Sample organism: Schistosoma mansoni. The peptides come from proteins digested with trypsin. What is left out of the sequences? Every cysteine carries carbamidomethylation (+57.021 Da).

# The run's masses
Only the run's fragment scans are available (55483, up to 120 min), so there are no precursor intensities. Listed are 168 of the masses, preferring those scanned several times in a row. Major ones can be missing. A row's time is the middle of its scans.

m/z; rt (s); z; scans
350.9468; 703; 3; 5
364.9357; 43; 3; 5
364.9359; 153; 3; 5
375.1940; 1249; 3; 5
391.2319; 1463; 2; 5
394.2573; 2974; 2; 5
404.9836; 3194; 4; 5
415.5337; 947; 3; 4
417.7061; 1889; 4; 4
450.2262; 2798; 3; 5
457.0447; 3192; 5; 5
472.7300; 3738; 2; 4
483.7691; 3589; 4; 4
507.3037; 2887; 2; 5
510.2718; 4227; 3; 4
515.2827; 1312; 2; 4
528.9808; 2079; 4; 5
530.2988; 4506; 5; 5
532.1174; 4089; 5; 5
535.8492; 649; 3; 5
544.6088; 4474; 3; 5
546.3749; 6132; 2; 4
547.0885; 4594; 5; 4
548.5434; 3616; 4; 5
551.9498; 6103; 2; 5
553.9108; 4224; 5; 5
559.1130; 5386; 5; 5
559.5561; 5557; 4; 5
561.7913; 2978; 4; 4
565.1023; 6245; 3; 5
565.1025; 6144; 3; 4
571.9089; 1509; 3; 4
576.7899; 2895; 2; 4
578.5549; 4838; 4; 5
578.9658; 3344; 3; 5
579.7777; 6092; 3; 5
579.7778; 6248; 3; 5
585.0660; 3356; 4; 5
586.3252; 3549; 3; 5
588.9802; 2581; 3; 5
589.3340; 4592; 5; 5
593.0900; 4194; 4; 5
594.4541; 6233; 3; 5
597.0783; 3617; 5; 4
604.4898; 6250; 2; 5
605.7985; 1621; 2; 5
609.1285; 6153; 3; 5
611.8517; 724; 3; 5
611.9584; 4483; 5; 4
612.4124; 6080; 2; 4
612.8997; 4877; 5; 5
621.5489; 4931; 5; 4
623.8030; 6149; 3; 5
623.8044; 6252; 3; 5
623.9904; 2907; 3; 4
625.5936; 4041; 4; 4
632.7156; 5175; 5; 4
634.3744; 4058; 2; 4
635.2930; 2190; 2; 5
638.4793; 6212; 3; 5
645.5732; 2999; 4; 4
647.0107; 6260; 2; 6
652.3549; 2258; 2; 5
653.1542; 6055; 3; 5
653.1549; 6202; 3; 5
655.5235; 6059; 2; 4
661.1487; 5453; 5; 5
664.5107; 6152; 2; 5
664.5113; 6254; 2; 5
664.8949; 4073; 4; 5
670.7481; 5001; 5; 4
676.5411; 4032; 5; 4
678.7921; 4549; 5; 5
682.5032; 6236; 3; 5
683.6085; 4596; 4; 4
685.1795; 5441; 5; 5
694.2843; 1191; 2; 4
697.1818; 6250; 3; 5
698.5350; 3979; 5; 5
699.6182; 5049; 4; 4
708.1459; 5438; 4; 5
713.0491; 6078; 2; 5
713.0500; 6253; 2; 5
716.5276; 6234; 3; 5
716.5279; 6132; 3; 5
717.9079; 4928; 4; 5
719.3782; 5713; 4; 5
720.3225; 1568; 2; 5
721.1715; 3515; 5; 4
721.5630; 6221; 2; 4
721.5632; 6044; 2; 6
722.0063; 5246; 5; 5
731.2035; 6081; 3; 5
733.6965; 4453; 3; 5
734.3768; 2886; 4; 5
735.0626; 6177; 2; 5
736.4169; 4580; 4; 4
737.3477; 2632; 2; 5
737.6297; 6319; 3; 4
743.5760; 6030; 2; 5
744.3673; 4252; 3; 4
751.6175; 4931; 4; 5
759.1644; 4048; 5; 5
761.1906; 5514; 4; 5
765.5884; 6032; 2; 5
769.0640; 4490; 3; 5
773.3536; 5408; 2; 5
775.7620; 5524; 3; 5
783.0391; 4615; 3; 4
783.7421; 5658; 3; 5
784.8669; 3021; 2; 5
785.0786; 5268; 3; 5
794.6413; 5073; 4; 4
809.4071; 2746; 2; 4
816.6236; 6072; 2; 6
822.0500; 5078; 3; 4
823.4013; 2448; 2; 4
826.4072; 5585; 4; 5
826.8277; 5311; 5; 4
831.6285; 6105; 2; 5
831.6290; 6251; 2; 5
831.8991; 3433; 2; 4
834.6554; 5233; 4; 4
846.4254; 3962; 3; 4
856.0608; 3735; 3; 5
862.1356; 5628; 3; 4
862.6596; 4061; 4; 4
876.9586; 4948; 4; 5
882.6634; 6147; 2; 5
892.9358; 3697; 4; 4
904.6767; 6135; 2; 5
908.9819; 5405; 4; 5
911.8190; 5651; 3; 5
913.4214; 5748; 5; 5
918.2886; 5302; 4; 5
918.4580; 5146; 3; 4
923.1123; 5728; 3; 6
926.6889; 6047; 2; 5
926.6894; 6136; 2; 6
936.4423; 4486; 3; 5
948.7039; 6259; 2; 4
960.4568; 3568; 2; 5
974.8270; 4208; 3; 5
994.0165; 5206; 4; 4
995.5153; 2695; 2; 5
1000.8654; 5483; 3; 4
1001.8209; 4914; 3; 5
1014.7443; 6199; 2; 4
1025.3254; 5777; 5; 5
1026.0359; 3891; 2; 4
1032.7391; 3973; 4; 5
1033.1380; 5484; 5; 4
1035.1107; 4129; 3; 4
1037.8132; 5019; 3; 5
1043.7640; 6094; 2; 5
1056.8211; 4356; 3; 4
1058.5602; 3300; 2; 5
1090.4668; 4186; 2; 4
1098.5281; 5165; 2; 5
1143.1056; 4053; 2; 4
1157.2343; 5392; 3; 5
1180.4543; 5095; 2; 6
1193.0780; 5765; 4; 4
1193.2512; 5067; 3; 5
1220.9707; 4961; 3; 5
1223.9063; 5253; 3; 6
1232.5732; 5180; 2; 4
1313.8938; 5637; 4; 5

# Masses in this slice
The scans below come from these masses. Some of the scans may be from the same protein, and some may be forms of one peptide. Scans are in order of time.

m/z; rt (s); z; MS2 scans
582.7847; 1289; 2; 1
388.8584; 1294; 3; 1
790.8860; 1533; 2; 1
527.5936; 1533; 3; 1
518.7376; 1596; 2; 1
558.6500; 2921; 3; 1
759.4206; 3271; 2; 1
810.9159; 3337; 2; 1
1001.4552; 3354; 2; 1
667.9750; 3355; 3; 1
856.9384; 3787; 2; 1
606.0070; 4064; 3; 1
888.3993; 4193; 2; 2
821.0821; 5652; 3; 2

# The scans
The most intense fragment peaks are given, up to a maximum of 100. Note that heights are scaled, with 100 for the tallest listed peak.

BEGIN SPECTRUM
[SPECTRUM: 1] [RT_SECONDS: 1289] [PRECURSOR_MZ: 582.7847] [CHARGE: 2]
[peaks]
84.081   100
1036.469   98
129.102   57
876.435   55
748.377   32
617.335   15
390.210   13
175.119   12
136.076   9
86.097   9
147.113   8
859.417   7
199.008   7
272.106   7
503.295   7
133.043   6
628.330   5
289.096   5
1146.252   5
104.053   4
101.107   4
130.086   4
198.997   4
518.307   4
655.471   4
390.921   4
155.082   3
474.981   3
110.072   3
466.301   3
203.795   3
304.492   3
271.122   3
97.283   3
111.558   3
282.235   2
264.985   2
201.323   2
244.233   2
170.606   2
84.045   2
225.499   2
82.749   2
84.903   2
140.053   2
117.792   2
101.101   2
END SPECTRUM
Peak annotations:
175.12 → y1
390.21 → y4
503.30 → y5
617.34 → y6
748.38 → y7
876.44 → y8
1036.47 → y9
859.42 → y8-NH3
271.12 → b2-H2O
272.11 → b2-NH3
101.11 → a1
289.10 → CQ internal
84.05 → Imm-Q-NH3
84.08 → Imm-K-NH3
86.10 → Imm-L/I
104.05 → Imm-M
133.04 → Imm-C(cam)
Best candidate: KCQMNLGTGR
ID confidence: 99%

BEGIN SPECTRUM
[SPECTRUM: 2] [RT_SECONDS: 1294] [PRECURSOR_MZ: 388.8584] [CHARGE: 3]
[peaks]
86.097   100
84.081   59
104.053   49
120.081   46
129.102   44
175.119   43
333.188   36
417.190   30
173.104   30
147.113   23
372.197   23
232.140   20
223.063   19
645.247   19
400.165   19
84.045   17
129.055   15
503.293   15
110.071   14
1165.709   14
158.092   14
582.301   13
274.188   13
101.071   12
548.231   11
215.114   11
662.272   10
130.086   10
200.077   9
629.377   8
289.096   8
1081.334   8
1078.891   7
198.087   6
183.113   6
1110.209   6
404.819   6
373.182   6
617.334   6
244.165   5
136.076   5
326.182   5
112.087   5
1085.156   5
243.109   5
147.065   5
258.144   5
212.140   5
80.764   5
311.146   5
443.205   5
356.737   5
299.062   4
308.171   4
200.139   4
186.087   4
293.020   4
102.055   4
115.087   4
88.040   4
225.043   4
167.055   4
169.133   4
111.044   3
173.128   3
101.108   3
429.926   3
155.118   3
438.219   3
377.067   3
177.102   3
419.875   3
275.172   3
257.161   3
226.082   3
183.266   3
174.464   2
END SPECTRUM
The same neutral mass as scan 1, at another charge and at about the same time. Shared peaks include scan 1's y1, y5 and y6.
Peak annotations:
175.12 → y1
232.14 → y2
333.19 → y3
503.29 → y5
617.33 → y6
417.19 → b3
548.23 → b4
662.27 → b5
158.09 → y1-NH3
215.11 → y2-NH3
372.20 → y4-H2O
373.18 → y4-NH3
400.17 → b3-NH3
645.25 → b5-NH3
101.11 → a1
289.10 → CQ internal
84.05 → Imm-Q-NH3
84.08 → Imm-K-NH3
86.10 → Imm-L/I
101.07 → Imm-Q
104.05 → Imm-M
112.09 → Imm-R-NH3
Best candidate: KCQMNLGTGR
ID confidence: 99%

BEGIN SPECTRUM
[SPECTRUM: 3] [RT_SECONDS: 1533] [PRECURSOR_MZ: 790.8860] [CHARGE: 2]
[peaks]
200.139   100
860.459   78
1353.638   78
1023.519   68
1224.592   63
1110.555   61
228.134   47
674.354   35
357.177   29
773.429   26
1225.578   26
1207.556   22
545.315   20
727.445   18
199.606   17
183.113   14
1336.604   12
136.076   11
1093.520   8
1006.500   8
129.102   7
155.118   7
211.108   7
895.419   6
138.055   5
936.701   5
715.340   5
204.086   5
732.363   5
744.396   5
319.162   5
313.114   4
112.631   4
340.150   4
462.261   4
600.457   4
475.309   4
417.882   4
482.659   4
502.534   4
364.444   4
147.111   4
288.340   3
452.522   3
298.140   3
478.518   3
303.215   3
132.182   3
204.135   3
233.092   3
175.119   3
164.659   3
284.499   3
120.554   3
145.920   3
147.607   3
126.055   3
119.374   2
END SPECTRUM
Peak annotations:
147.11 → y1
303.22 → y2
545.32 → y4
674.35 → y5
773.43 → y6
860.46 → y7
1023.52 → y8
1110.56 → y9
1224.59 → y10
1353.64 → y11
228.13 → b2
357.18 → b3
129.10 → y1-H2O
1006.50 → y8-NH3
1093.52 → y9-NH3
1207.56 → y10-NH3
1336.60 → y11-NH3
211.11 → b2-NH3
340.15 → b3-NH3
200.14 → a2
136.08 → Imm-Y
Best candidate: NLENSYSVEQNRK
ID confidence: 99%

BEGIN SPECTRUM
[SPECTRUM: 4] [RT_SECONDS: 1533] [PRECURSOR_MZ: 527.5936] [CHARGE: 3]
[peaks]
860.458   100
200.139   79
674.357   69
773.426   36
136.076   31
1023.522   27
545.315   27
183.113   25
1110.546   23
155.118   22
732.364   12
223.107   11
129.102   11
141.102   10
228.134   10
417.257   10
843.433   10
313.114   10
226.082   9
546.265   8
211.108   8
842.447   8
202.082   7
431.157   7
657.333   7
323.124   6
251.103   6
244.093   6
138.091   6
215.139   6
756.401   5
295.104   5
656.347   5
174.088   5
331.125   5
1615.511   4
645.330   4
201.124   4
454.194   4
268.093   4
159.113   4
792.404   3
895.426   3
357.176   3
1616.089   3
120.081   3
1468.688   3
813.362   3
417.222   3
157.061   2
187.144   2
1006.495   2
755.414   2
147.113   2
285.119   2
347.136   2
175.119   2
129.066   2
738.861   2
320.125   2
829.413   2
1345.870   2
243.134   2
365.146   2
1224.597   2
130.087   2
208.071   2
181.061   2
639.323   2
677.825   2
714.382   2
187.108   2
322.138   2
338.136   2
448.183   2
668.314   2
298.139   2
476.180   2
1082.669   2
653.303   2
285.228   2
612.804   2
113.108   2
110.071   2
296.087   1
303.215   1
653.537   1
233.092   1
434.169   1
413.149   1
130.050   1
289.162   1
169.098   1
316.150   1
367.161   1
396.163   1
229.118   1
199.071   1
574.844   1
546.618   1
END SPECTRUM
The same neutral mass as scan 3, in a different charge state and at about the same time. Recurring here: that scan's y2, y4, y5, y6, y7, y8, y9 and y10.
Peak annotations:
147.11 → y1
303.22 → y2
417.26 → y3
545.32 → y4
674.36 → y5
773.43 → y6
860.46 → y7
1023.52 → y8
1110.55 → y9
1224.60 → y10
612.80 → y10++
228.13 → b2
357.18 → b3
129.10 → y1-H2O
130.09 → y1-NH3
656.35 → y5-H2O
657.33 → y5-NH3
755.41 → y6-H2O
756.40 → y6-NH3
842.45 → y7-H2O
843.43 → y7-NH3
1006.50 → y8-NH3
668.31 → y11-H2O++
211.11 → b2-NH3
454.19 → b4-NH3
200.14 → a2
159.11 → SV-CO internal
169.10 → SV-H2O internal
174.09 → NS-CO internal
187.11 → SV internal
201.12 → VE-CO internal
202.08 → NS internal
215.14 → LE-CO internal
223.11 → SY-CO internal
226.08 → EN-H2O internal
229.12 → VE internal
233.09 → SY-H2O internal
243.13 → LE internal
244.09 → EN internal
251.10 → SY internal
298.14 → SVE-H2O internal
313.11 → ENS-H2O internal
316.15 → SVE internal
320.13 → SYS-H2O internal
331.13 → ENS internal
338.14 → SYS internal
347.14 → NSY-H2O internal
365.15 → NSY internal
136.08 → Imm-Y
Best candidate: NLENSYSVEQNRK
ID confidence: 99%

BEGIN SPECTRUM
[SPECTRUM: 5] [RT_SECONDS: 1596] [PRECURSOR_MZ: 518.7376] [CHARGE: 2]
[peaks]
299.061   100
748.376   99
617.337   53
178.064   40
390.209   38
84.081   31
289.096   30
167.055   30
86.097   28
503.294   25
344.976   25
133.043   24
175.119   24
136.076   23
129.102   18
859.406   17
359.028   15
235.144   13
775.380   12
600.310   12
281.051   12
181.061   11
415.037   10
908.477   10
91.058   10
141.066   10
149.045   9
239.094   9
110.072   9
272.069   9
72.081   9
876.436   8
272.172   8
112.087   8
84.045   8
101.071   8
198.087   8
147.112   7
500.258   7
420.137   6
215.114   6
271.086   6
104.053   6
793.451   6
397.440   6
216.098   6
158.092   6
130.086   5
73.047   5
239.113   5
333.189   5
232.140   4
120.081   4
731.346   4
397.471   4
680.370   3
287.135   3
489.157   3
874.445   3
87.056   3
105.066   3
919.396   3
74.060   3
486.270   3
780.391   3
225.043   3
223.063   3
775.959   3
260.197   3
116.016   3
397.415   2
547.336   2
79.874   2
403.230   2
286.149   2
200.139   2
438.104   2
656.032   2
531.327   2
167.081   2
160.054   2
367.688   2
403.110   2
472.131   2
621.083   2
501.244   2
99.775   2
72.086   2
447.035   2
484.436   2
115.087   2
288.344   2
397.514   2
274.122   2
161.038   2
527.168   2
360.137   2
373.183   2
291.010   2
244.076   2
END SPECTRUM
Compared with scan 2, the neutral mass is about 128.09 Da lighter. Recurring here: scan 2's y1, y2, y3, y5 and y6. Shifted by that mass: scan 2's b3 to 289.10 (b2 here), b4 to 420.14 (b3 here).
Peak annotations:
175.12 → y1
232.14 → y2
333.19 → y3
390.21 → y4
503.29 → y5
617.34 → y6
748.38 → y7
876.44 → y8
289.10 → b2
420.14 → b3
158.09 → y1-NH3
215.11 → y2-NH3
373.18 → y4-NH3
486.27 → y5-NH3
600.31 → y6-NH3
731.35 → y7-NH3
859.41 → y8-NH3
271.09 → b2-H2O
272.07 → b2-NH3
403.11 → b3-NH3
133.04 → a1
198.09 → GTG-H2O internal
216.10 → GTG internal
74.06 → Imm-T
84.05 → Imm-Q-NH3
86.10 → Imm-L/I
87.06 → Imm-N
101.07 → Imm-Q
104.05 → Imm-M
112.09 → Imm-R-NH3
Best candidate: CQMNLGTGR
ID confidence: 99%

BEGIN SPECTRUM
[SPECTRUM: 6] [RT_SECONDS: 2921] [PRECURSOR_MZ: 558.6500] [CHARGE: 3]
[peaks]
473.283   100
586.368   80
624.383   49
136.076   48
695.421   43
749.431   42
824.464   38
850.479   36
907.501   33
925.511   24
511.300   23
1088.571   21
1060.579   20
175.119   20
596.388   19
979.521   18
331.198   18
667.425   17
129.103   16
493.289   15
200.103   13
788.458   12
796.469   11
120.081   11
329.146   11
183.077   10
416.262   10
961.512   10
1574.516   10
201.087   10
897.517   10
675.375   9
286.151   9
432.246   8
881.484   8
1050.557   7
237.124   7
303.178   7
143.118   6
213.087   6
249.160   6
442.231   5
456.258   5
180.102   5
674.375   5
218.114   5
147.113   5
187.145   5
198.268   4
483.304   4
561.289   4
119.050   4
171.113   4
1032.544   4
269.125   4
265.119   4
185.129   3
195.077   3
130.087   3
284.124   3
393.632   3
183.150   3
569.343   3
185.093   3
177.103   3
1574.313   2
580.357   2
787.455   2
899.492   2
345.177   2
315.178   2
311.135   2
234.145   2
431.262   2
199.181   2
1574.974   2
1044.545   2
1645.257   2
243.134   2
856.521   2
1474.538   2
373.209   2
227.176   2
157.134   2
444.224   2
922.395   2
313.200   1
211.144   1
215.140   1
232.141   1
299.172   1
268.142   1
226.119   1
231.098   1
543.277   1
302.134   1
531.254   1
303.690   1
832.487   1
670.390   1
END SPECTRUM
Peak annotations:
175.12 → y1
303.18 → y2
416.26 → y3
473.28 → y4
586.37 → y5
749.43 → y6
850.48 → y7
979.52 → y8
1050.56 → y9
313.20 → b3
511.30 → b5
624.38 → b6
695.42 → b7
824.46 → b8
925.51 → b9
1088.57 → b10
286.15 → y2-NH3
456.26 → y4-NH3
569.34 → y5-NH3
961.51 → y8-H2O
1032.54 → y9-H2O
493.29 → b5-H2O
303.69 → b6-H2O++
907.50 → b9-H2O
483.30 → a5
596.39 → a6
667.43 → a7
796.47 → a8
897.52 → a9
1060.58 → a10
143.12 → IG-CO internal
157.13 → LA-CO internal
171.11 → IG internal
183.08 → AE-H2O internal
185.13 → LA internal
187.15 → TL-CO internal
201.09 → AE internal
213.09 → ET-H2O internal
215.14 → TL internal
231.10 → ET internal
237.12 → TY-CO internal
265.12 → TY internal
284.12 → AET-H2O internal
299.17 → GIQ internal
302.13 → AET internal
136.08 → Imm-Y
Best candidate: RVGPTLAETYIGIQR
ID confidence: 99%

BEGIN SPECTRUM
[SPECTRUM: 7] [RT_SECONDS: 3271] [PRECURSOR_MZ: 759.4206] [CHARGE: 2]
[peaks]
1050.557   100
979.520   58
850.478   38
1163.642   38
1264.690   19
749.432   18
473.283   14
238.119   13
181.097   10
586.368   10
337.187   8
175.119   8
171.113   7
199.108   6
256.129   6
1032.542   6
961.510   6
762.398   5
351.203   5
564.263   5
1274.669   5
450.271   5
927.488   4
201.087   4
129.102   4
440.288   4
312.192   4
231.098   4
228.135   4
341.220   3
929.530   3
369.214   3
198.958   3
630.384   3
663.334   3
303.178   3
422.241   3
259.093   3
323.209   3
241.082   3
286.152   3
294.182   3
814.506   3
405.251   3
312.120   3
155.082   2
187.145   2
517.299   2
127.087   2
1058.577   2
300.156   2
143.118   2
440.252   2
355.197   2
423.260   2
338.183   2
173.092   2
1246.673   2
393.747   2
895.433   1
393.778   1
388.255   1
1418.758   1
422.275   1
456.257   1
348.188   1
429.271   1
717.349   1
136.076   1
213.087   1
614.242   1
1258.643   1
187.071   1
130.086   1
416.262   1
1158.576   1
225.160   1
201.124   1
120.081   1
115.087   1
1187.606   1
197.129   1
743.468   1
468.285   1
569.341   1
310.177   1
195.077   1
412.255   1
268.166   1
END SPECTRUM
Relative to scan 6, this peptide measures about 156.10 Da lighter. Recurring here: that scan's y2, y3, y4, y5, y6, y7, y8 and y9. Shifted by that mass: that scan's b5 to 355.20 (b4 here), b6 to 468.29 (b5 here).
Peak annotations:
175.12 → y1
303.18 → y2
416.26 → y3
473.28 → y4
586.37 → y5
749.43 → y6
850.48 → y7
979.52 → y8
1050.56 → y9
1163.64 → y10
1264.69 → y11
1418.76 → y13
355.20 → b4
468.29 → b5
286.15 → y2-NH3
456.26 → y4-NH3
569.34 → y5-NH3
961.51 → y8-H2O
1032.54 → y9-H2O
1246.67 → y11-H2O
337.19 → b4-H2O
450.27 → b5-H2O
129.10 → a2
440.29 → a5
127.09 → GP-CO internal
143.12 → IG-CO internal
155.08 → GP internal
171.11 → IG internal
173.09 → AE-CO internal
181.10 → PT-H2O internal
199.11 → PT internal
201.09 → AE internal
213.09 → ET-H2O internal
231.10 → ET internal
238.12 → GPT-H2O internal
256.13 → GPT internal
294.18 → PTL-H2O internal
312.19 → PTL internal
369.21 → GPTL internal
412.26 → IGIQ internal
136.08 → Imm-Y
Best candidate: VGPTLAETYIGIQR
ID confidence: 99%

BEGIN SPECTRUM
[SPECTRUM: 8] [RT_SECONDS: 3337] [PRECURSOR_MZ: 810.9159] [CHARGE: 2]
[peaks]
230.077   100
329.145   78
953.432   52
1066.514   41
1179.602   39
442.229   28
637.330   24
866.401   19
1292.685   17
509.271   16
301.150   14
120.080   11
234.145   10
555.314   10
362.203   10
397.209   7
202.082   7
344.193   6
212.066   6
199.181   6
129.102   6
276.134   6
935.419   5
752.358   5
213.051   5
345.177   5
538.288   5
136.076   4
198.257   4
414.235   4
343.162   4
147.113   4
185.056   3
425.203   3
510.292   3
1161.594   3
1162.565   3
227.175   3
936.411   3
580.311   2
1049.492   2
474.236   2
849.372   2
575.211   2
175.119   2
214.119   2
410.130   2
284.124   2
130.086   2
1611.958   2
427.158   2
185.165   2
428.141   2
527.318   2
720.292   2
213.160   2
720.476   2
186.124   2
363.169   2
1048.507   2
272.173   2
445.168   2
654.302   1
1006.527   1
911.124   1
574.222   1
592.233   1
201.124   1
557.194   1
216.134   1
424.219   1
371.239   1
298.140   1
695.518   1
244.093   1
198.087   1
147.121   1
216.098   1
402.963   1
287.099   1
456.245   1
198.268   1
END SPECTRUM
Peak annotations:
147.11 → y1
234.15 → y2
362.20 → y3
509.27 → y4
580.31 → y5
637.33 → y6
752.36 → y7
866.40 → y8
953.43 → y9
1066.51 → y10
1179.60 → y11
1292.69 → y12
230.08 → b2
329.15 → b3
442.23 → b4
555.31 → b5
129.10 → y1-H2O
130.09 → y1-NH3
216.13 → y2-H2O
344.19 → y3-H2O
345.18 → y3-NH3
849.37 → y8-NH3
935.42 → y9-H2O
936.41 → y9-NH3
1048.51 → y10-H2O
1049.49 → y10-NH3
1161.59 → y11-H2O
1162.57 → y11-NH3
212.07 → b2-H2O
213.05 → b2-NH3
424.22 → b4-H2O
425.20 → b4-NH3
538.29 → b5-NH3
202.08 → a2
301.15 → a3
414.24 → a4
527.32 → a5
185.17 → VI-CO internal
186.12 → NV-CO internal
198.09 → QS-H2O internal
199.18 → IL-CO internal
201.12 → LS internal
213.16 → VI internal
214.12 → NV internal
216.10 → QS internal
227.18 → IL internal
244.09 → DGA internal
276.13 → FQ internal
287.10 → NDG internal
363.17 → FQS internal
120.08 → Imm-F
Best candidate: DNVILLSNDGAFQSK
ID confidence: 99%

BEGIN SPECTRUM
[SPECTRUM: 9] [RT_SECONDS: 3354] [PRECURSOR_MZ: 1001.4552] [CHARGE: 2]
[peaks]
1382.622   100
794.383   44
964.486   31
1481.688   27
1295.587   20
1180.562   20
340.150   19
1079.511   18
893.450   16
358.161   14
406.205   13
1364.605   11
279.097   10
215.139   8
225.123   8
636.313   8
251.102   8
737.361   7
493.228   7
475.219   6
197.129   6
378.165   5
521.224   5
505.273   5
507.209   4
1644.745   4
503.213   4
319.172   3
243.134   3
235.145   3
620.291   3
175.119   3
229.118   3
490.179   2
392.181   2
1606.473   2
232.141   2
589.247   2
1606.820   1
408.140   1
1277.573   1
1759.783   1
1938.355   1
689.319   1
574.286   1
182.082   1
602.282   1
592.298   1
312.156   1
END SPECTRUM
Peak annotations:
175.12 → y1
232.14 → y2
319.17 → y3
406.21 → y4
505.27 → y5
636.31 → y6
737.36 → y7
794.38 → y8
893.45 → y9
964.49 → y10
1079.51 → y11
1180.56 → y12
1295.59 → y13
1382.62 → y14
1481.69 → y15
1644.75 → y16
1759.78 → y17
243.13 → b2
358.16 → b3
521.22 → b4
620.29 → b5
1277.57 → y13-H2O
1364.61 → y14-H2O
225.12 → b2-H2O
340.15 → b3-H2O
503.21 → b4-H2O
602.28 → b5-H2O
689.32 → b6-H2O
215.14 → a2
493.23 → a4
592.30 → a5
229.12 → ID internal
251.10 → DY-CO internal
279.10 → DY internal
378.17 → DYV internal
392.18 → IDY internal
Best candidate: EIDYVSDTDAVGTMVSSGR
ID confidence: 99%

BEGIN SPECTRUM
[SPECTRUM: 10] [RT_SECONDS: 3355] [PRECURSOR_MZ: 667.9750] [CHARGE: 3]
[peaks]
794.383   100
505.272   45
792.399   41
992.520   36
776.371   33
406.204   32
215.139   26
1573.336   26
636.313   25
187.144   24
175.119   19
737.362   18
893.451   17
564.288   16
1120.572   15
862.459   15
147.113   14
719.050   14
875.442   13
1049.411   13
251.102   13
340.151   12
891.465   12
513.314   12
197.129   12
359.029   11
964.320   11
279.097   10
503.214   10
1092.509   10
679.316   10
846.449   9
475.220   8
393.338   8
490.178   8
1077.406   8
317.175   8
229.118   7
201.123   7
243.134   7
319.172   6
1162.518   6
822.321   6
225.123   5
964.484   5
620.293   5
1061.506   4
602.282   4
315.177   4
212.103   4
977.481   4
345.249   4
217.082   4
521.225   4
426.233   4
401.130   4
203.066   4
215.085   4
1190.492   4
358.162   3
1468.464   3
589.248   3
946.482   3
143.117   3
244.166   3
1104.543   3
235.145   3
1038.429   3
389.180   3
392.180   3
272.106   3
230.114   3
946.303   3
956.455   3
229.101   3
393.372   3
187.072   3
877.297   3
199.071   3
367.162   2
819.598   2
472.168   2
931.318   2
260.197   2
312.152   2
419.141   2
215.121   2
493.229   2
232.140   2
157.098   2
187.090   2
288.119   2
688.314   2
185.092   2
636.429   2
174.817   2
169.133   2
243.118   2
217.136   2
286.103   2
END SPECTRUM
Same neutral mass as scan 9, at another charge and at about the same time. Recurring here: scan 9's y3, y4, y5, y6, y7, y8, y9 and y10.
Peak annotations:
175.12 → y1
232.14 → y2
319.17 → y3
406.20 → y4
505.27 → y5
636.31 → y6
737.36 → y7
794.38 → y8
893.45 → y9
964.48 → y10
243.13 → b2
358.16 → b3
521.23 → b4
620.29 → b5
1038.43 → b9
389.18 → y4-NH3
776.37 → y8-H2O
875.44 → y9-H2O
946.48 → y10-H2O
1061.51 → y11-H2O
225.12 → b2-H2O
340.15 → b3-H2O
503.21 → b4-H2O
602.28 → b5-H2O
215.14 → a2
493.23 → a4
157.10 → VG internal
187.07 → DA internal
199.07 → DT-H2O internal
201.12 → ID-CO internal
203.07 → SD internal
217.08 → DT internal
229.12 → ID internal
251.10 → DY-CO internal
279.10 → DY internal
288.12 → TDA internal
392.18 → IDY internal
419.14 → SDTD internal
Best candidate: EIDYVSDTDAVGTMVSSGR
ID confidence: 99%

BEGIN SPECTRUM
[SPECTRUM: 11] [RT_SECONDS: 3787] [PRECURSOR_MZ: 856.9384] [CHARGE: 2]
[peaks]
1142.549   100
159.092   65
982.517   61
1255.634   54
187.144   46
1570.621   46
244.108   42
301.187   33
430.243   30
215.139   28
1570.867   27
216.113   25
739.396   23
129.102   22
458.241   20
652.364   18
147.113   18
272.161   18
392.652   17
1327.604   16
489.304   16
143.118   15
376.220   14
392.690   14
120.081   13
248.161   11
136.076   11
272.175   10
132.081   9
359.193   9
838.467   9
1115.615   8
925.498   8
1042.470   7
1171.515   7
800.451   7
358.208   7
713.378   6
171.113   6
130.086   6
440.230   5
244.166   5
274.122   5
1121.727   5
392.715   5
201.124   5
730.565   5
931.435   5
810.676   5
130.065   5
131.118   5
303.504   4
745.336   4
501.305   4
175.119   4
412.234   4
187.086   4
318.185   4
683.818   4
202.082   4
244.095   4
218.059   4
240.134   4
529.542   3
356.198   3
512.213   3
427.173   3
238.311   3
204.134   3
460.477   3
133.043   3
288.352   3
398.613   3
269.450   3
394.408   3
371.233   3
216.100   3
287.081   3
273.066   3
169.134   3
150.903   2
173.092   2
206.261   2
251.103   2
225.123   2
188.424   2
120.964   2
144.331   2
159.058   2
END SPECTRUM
Peak annotations:
147.11 → y1
248.16 → y2
376.22 → y3
489.30 → y4
652.36 → y5
739.40 → y6
838.47 → y7
925.50 → y8
982.52 → y9
1142.55 → y10
1255.63 → y11
215.14 → b2
272.16 → b3
458.24 → b4
129.10 → y1-H2O
130.09 → y1-NH3
358.21 → y3-H2O
359.19 → y3-NH3
440.23 → b4-H2O
187.14 → a2
244.17 → a3
430.24 → a4
143.12 → LG-CO internal
171.11 → LG internal
216.11 → GW-CO internal
218.06 → CG internal
244.11 → GW internal
251.10 → SY internal
274.12 → IC internal
133.04 → Imm-C(cam)
136.08 → Imm-Y
159.09 → Imm-W
Best candidate: TLGWICGSVSYLQTK
ID confidence: 99%

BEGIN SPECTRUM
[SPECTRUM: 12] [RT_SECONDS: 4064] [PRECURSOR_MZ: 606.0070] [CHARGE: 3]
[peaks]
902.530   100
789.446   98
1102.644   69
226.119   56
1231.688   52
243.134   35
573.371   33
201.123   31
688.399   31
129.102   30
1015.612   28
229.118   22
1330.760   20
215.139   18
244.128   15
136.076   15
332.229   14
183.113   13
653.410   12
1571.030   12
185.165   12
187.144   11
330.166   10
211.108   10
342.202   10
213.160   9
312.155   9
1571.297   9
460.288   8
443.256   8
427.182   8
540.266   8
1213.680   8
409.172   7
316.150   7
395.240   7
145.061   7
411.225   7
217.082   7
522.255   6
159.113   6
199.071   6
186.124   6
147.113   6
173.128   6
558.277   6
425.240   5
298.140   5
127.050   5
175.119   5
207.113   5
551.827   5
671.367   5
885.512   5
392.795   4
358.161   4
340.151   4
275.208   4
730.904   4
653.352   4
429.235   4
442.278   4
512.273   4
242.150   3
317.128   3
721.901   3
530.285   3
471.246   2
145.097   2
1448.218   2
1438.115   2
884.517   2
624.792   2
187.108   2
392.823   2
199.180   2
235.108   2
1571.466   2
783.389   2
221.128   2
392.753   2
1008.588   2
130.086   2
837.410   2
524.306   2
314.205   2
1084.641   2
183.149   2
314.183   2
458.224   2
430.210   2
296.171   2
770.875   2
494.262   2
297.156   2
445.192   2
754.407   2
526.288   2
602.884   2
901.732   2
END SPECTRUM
Peak annotations:
147.11 → y1
275.21 → y2
332.23 → y3
460.29 → y4
573.37 → y5
688.40 → y6
789.45 → y7
902.53 → y8
1015.61 → y9
1102.64 → y10
551.83 → y10++
1231.69 → y11
1330.76 → y12
145.06 → b2
244.13 → b3
129.10 → y1-H2O
130.09 → y1-NH3
442.28 → y4-H2O
671.37 → y6-NH3
884.52 → y8-H2O
885.51 → y8-NH3
1084.64 → y10-H2O
1213.68 → y11-H2O
127.05 → b2-H2O
226.12 → b3-H2O
783.39 → b8-H2O
159.11 → SV-CO internal
173.13 → SL-CO internal
183.11 → SL-H2O internal
185.17 → VL-CO internal
186.12 → GK internal
187.11 → SV internal
187.14 → LT-CO internal
199.07 → ES-H2O internal
201.12 → SL internal
211.11 → EV-H2O internal
213.16 → VL internal
215.14 → LT internal
217.08 → ES internal
229.12 → EV internal
242.15 → LQ internal
243.13 → LE internal
298.14 → VES-H2O internal
312.16 → ESL-H2O internal
314.18 → QGK internal
314.21 → SLL internal
316.15 → VES internal
330.17 → ESL internal
340.15 → EVE-H2O internal
342.20 → VLE internal
358.16 → EVE internal
429.24 → SVLE internal
445.19 → EVES internal
458.22 → TDLQ internal
471.25 → LEVE internal
Best candidate: GSVLEVESLLTDLQGKK
ID confidence: 99%

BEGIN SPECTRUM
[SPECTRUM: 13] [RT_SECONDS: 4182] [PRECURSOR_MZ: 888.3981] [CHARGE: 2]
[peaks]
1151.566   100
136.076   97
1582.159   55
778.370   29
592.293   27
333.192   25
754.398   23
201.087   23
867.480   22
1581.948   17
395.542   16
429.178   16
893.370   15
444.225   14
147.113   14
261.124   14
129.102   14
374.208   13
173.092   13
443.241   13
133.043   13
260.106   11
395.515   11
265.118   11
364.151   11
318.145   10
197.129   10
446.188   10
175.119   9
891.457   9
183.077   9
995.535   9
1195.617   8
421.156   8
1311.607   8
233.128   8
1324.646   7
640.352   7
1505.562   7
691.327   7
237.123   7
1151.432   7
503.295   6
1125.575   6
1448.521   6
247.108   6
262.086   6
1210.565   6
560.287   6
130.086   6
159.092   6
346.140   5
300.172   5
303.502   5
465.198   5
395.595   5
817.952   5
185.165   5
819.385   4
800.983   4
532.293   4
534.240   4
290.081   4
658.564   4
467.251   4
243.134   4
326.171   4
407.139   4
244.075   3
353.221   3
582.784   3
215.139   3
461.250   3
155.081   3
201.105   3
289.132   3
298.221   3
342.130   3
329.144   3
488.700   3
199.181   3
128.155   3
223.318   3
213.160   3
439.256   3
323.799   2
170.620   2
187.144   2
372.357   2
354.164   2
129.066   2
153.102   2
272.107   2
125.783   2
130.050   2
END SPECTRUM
Peak annotations:
147.11 → y1
333.19 → y2
461.25 → y3
592.29 → y4
778.37 → y5
891.46 → y6
1151.57 → y8
1311.61 → y9
201.09 → b2
364.15 → b3
465.20 → b4
129.10 → y1-H2O
130.09 → y1-NH3
443.24 → y3-H2O
444.23 → y3-NH3
183.08 → b2-H2O
346.14 → b3-H2O
173.09 → a2
233.13 → PY-CO internal
237.12 → YT-CO internal
244.08 → TC-H2O internal
247.11 → YT-H2O internal
260.11 → MQ internal
261.12 → PY internal
262.09 → TC internal
265.12 → YT internal
300.17 → LW internal
374.21 → PYL internal
421.16 → CPY internal
446.19 → WMQ internal
534.24 → CPYL internal
560.29 → PYLW internal
691.33 → PYLWM internal
819.39 → PYLWMQ internal
133.04 → Imm-C(cam)
136.08 → Imm-Y
159.09 → Imm-W
Best candidate: EAYTCPYLWMQWK
ID confidence: 99%

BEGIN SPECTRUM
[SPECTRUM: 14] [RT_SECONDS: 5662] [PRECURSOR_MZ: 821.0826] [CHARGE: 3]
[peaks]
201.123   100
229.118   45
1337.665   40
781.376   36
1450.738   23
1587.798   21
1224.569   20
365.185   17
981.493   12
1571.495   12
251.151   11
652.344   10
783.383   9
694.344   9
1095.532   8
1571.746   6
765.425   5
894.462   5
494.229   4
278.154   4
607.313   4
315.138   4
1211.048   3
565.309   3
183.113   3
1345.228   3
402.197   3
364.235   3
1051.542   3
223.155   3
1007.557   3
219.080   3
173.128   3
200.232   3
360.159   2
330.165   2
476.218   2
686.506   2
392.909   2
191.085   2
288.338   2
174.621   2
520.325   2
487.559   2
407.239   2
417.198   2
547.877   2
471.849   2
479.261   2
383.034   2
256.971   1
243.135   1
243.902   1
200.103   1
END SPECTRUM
Peak annotations:
278.15 → y2
365.19 → y3
494.23 → y4
607.31 → y5
694.34 → y6
781.38 → y7
894.46 → y8
981.49 → y9
1095.53 → y10
1224.57 → y11
1337.67 → y12
1450.74 → y13
1587.80 → y14
1051.54 → y20++
229.12 → b2
360.16 → b3
476.22 → y4-H2O
201.12 → a2
191.09 → MS-CO internal
219.08 → MS internal
223.16 → IH-CO internal
243.14 → IE internal
251.15 → IH internal
330.17 → SLE internal
364.24 → IHI internal
402.20 → NSIS internal
407.24 → GVIH internal
417.20 → SSLE internal
Best candidate: DLMSGTGVIHIIENSISSLESMK
ID confidence: 99%

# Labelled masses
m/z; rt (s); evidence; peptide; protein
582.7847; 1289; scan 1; KCQMNLGTGR; Transforming growth factor-beta-induced protein ig-h3 (A0A3Q0KT37)
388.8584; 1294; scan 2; KCQMNLGTGR; Transforming growth factor-beta-induced protein ig-h3 (A0A3Q0KT37)
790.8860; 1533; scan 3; NLENSYSVEQNRK; Transforming growth factor-beta-induced protein ig-h3 (A0A3Q0KT37)
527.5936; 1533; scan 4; NLENSYSVEQNRK; Transforming growth factor-beta-induced protein ig-h3 (A0A3Q0KT37)
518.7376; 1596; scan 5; CQMNLGTGR; Transforming growth factor-beta-induced protein ig-h3 (A0A3Q0KT37)
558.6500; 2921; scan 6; RVGPTLAETYIGIQR; Transforming growth factor-beta-induced protein ig-h3 (A0A3Q0KT37)
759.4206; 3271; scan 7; VGPTLAETYIGIQR; Transforming growth factor-beta-induced protein ig-h3 (A0A3Q0KT37)
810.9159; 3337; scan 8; DNVILLSNDGAFQSK; Transforming growth factor-beta-induced protein ig-h3 (A0A3Q0KT37)
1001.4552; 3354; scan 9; EIDYVSDTDAVGTMVSSGR; Transforming growth factor-beta-induced protein ig-h3 (A0A3Q0KT37)
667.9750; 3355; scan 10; EIDYVSDTDAVGTMVSSGR; Transforming growth factor-beta-induced protein ig-h3 (A0A3Q0KT37)
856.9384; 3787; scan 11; TLGWICGSVSYLQTK; Transforming growth factor-beta-induced protein ig-h3 (A0A3Q0KT37)
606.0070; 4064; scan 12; GSVLEVESLLTDLQGKK; Transforming growth factor-beta-induced protein ig-h3 (A0A3Q0KT37)
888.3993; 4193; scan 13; EAYTCPYLWMQWK; Transforming growth factor-beta-induced protein ig-h3 (A0A3Q0KT37)
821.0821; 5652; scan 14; DLMSGTGVIHIIENSISSLESMK; Transforming growth factor-beta-induced protein ig-h3 (A0A3Q0KT37)

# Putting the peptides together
- Scans 1, 2, 3, 4, 5, 6, 7, 8, 9, 10, 11, 12, 13 and 14: 11 peptides of Transforming growth factor-beta-induced protein ig-h3 (A0A3Q0KT37). These scans cover residues 28-40, 44-58, 141-159, 305-319, 341-363, 388-412, 563-575 and 597-613 of its 667 residues.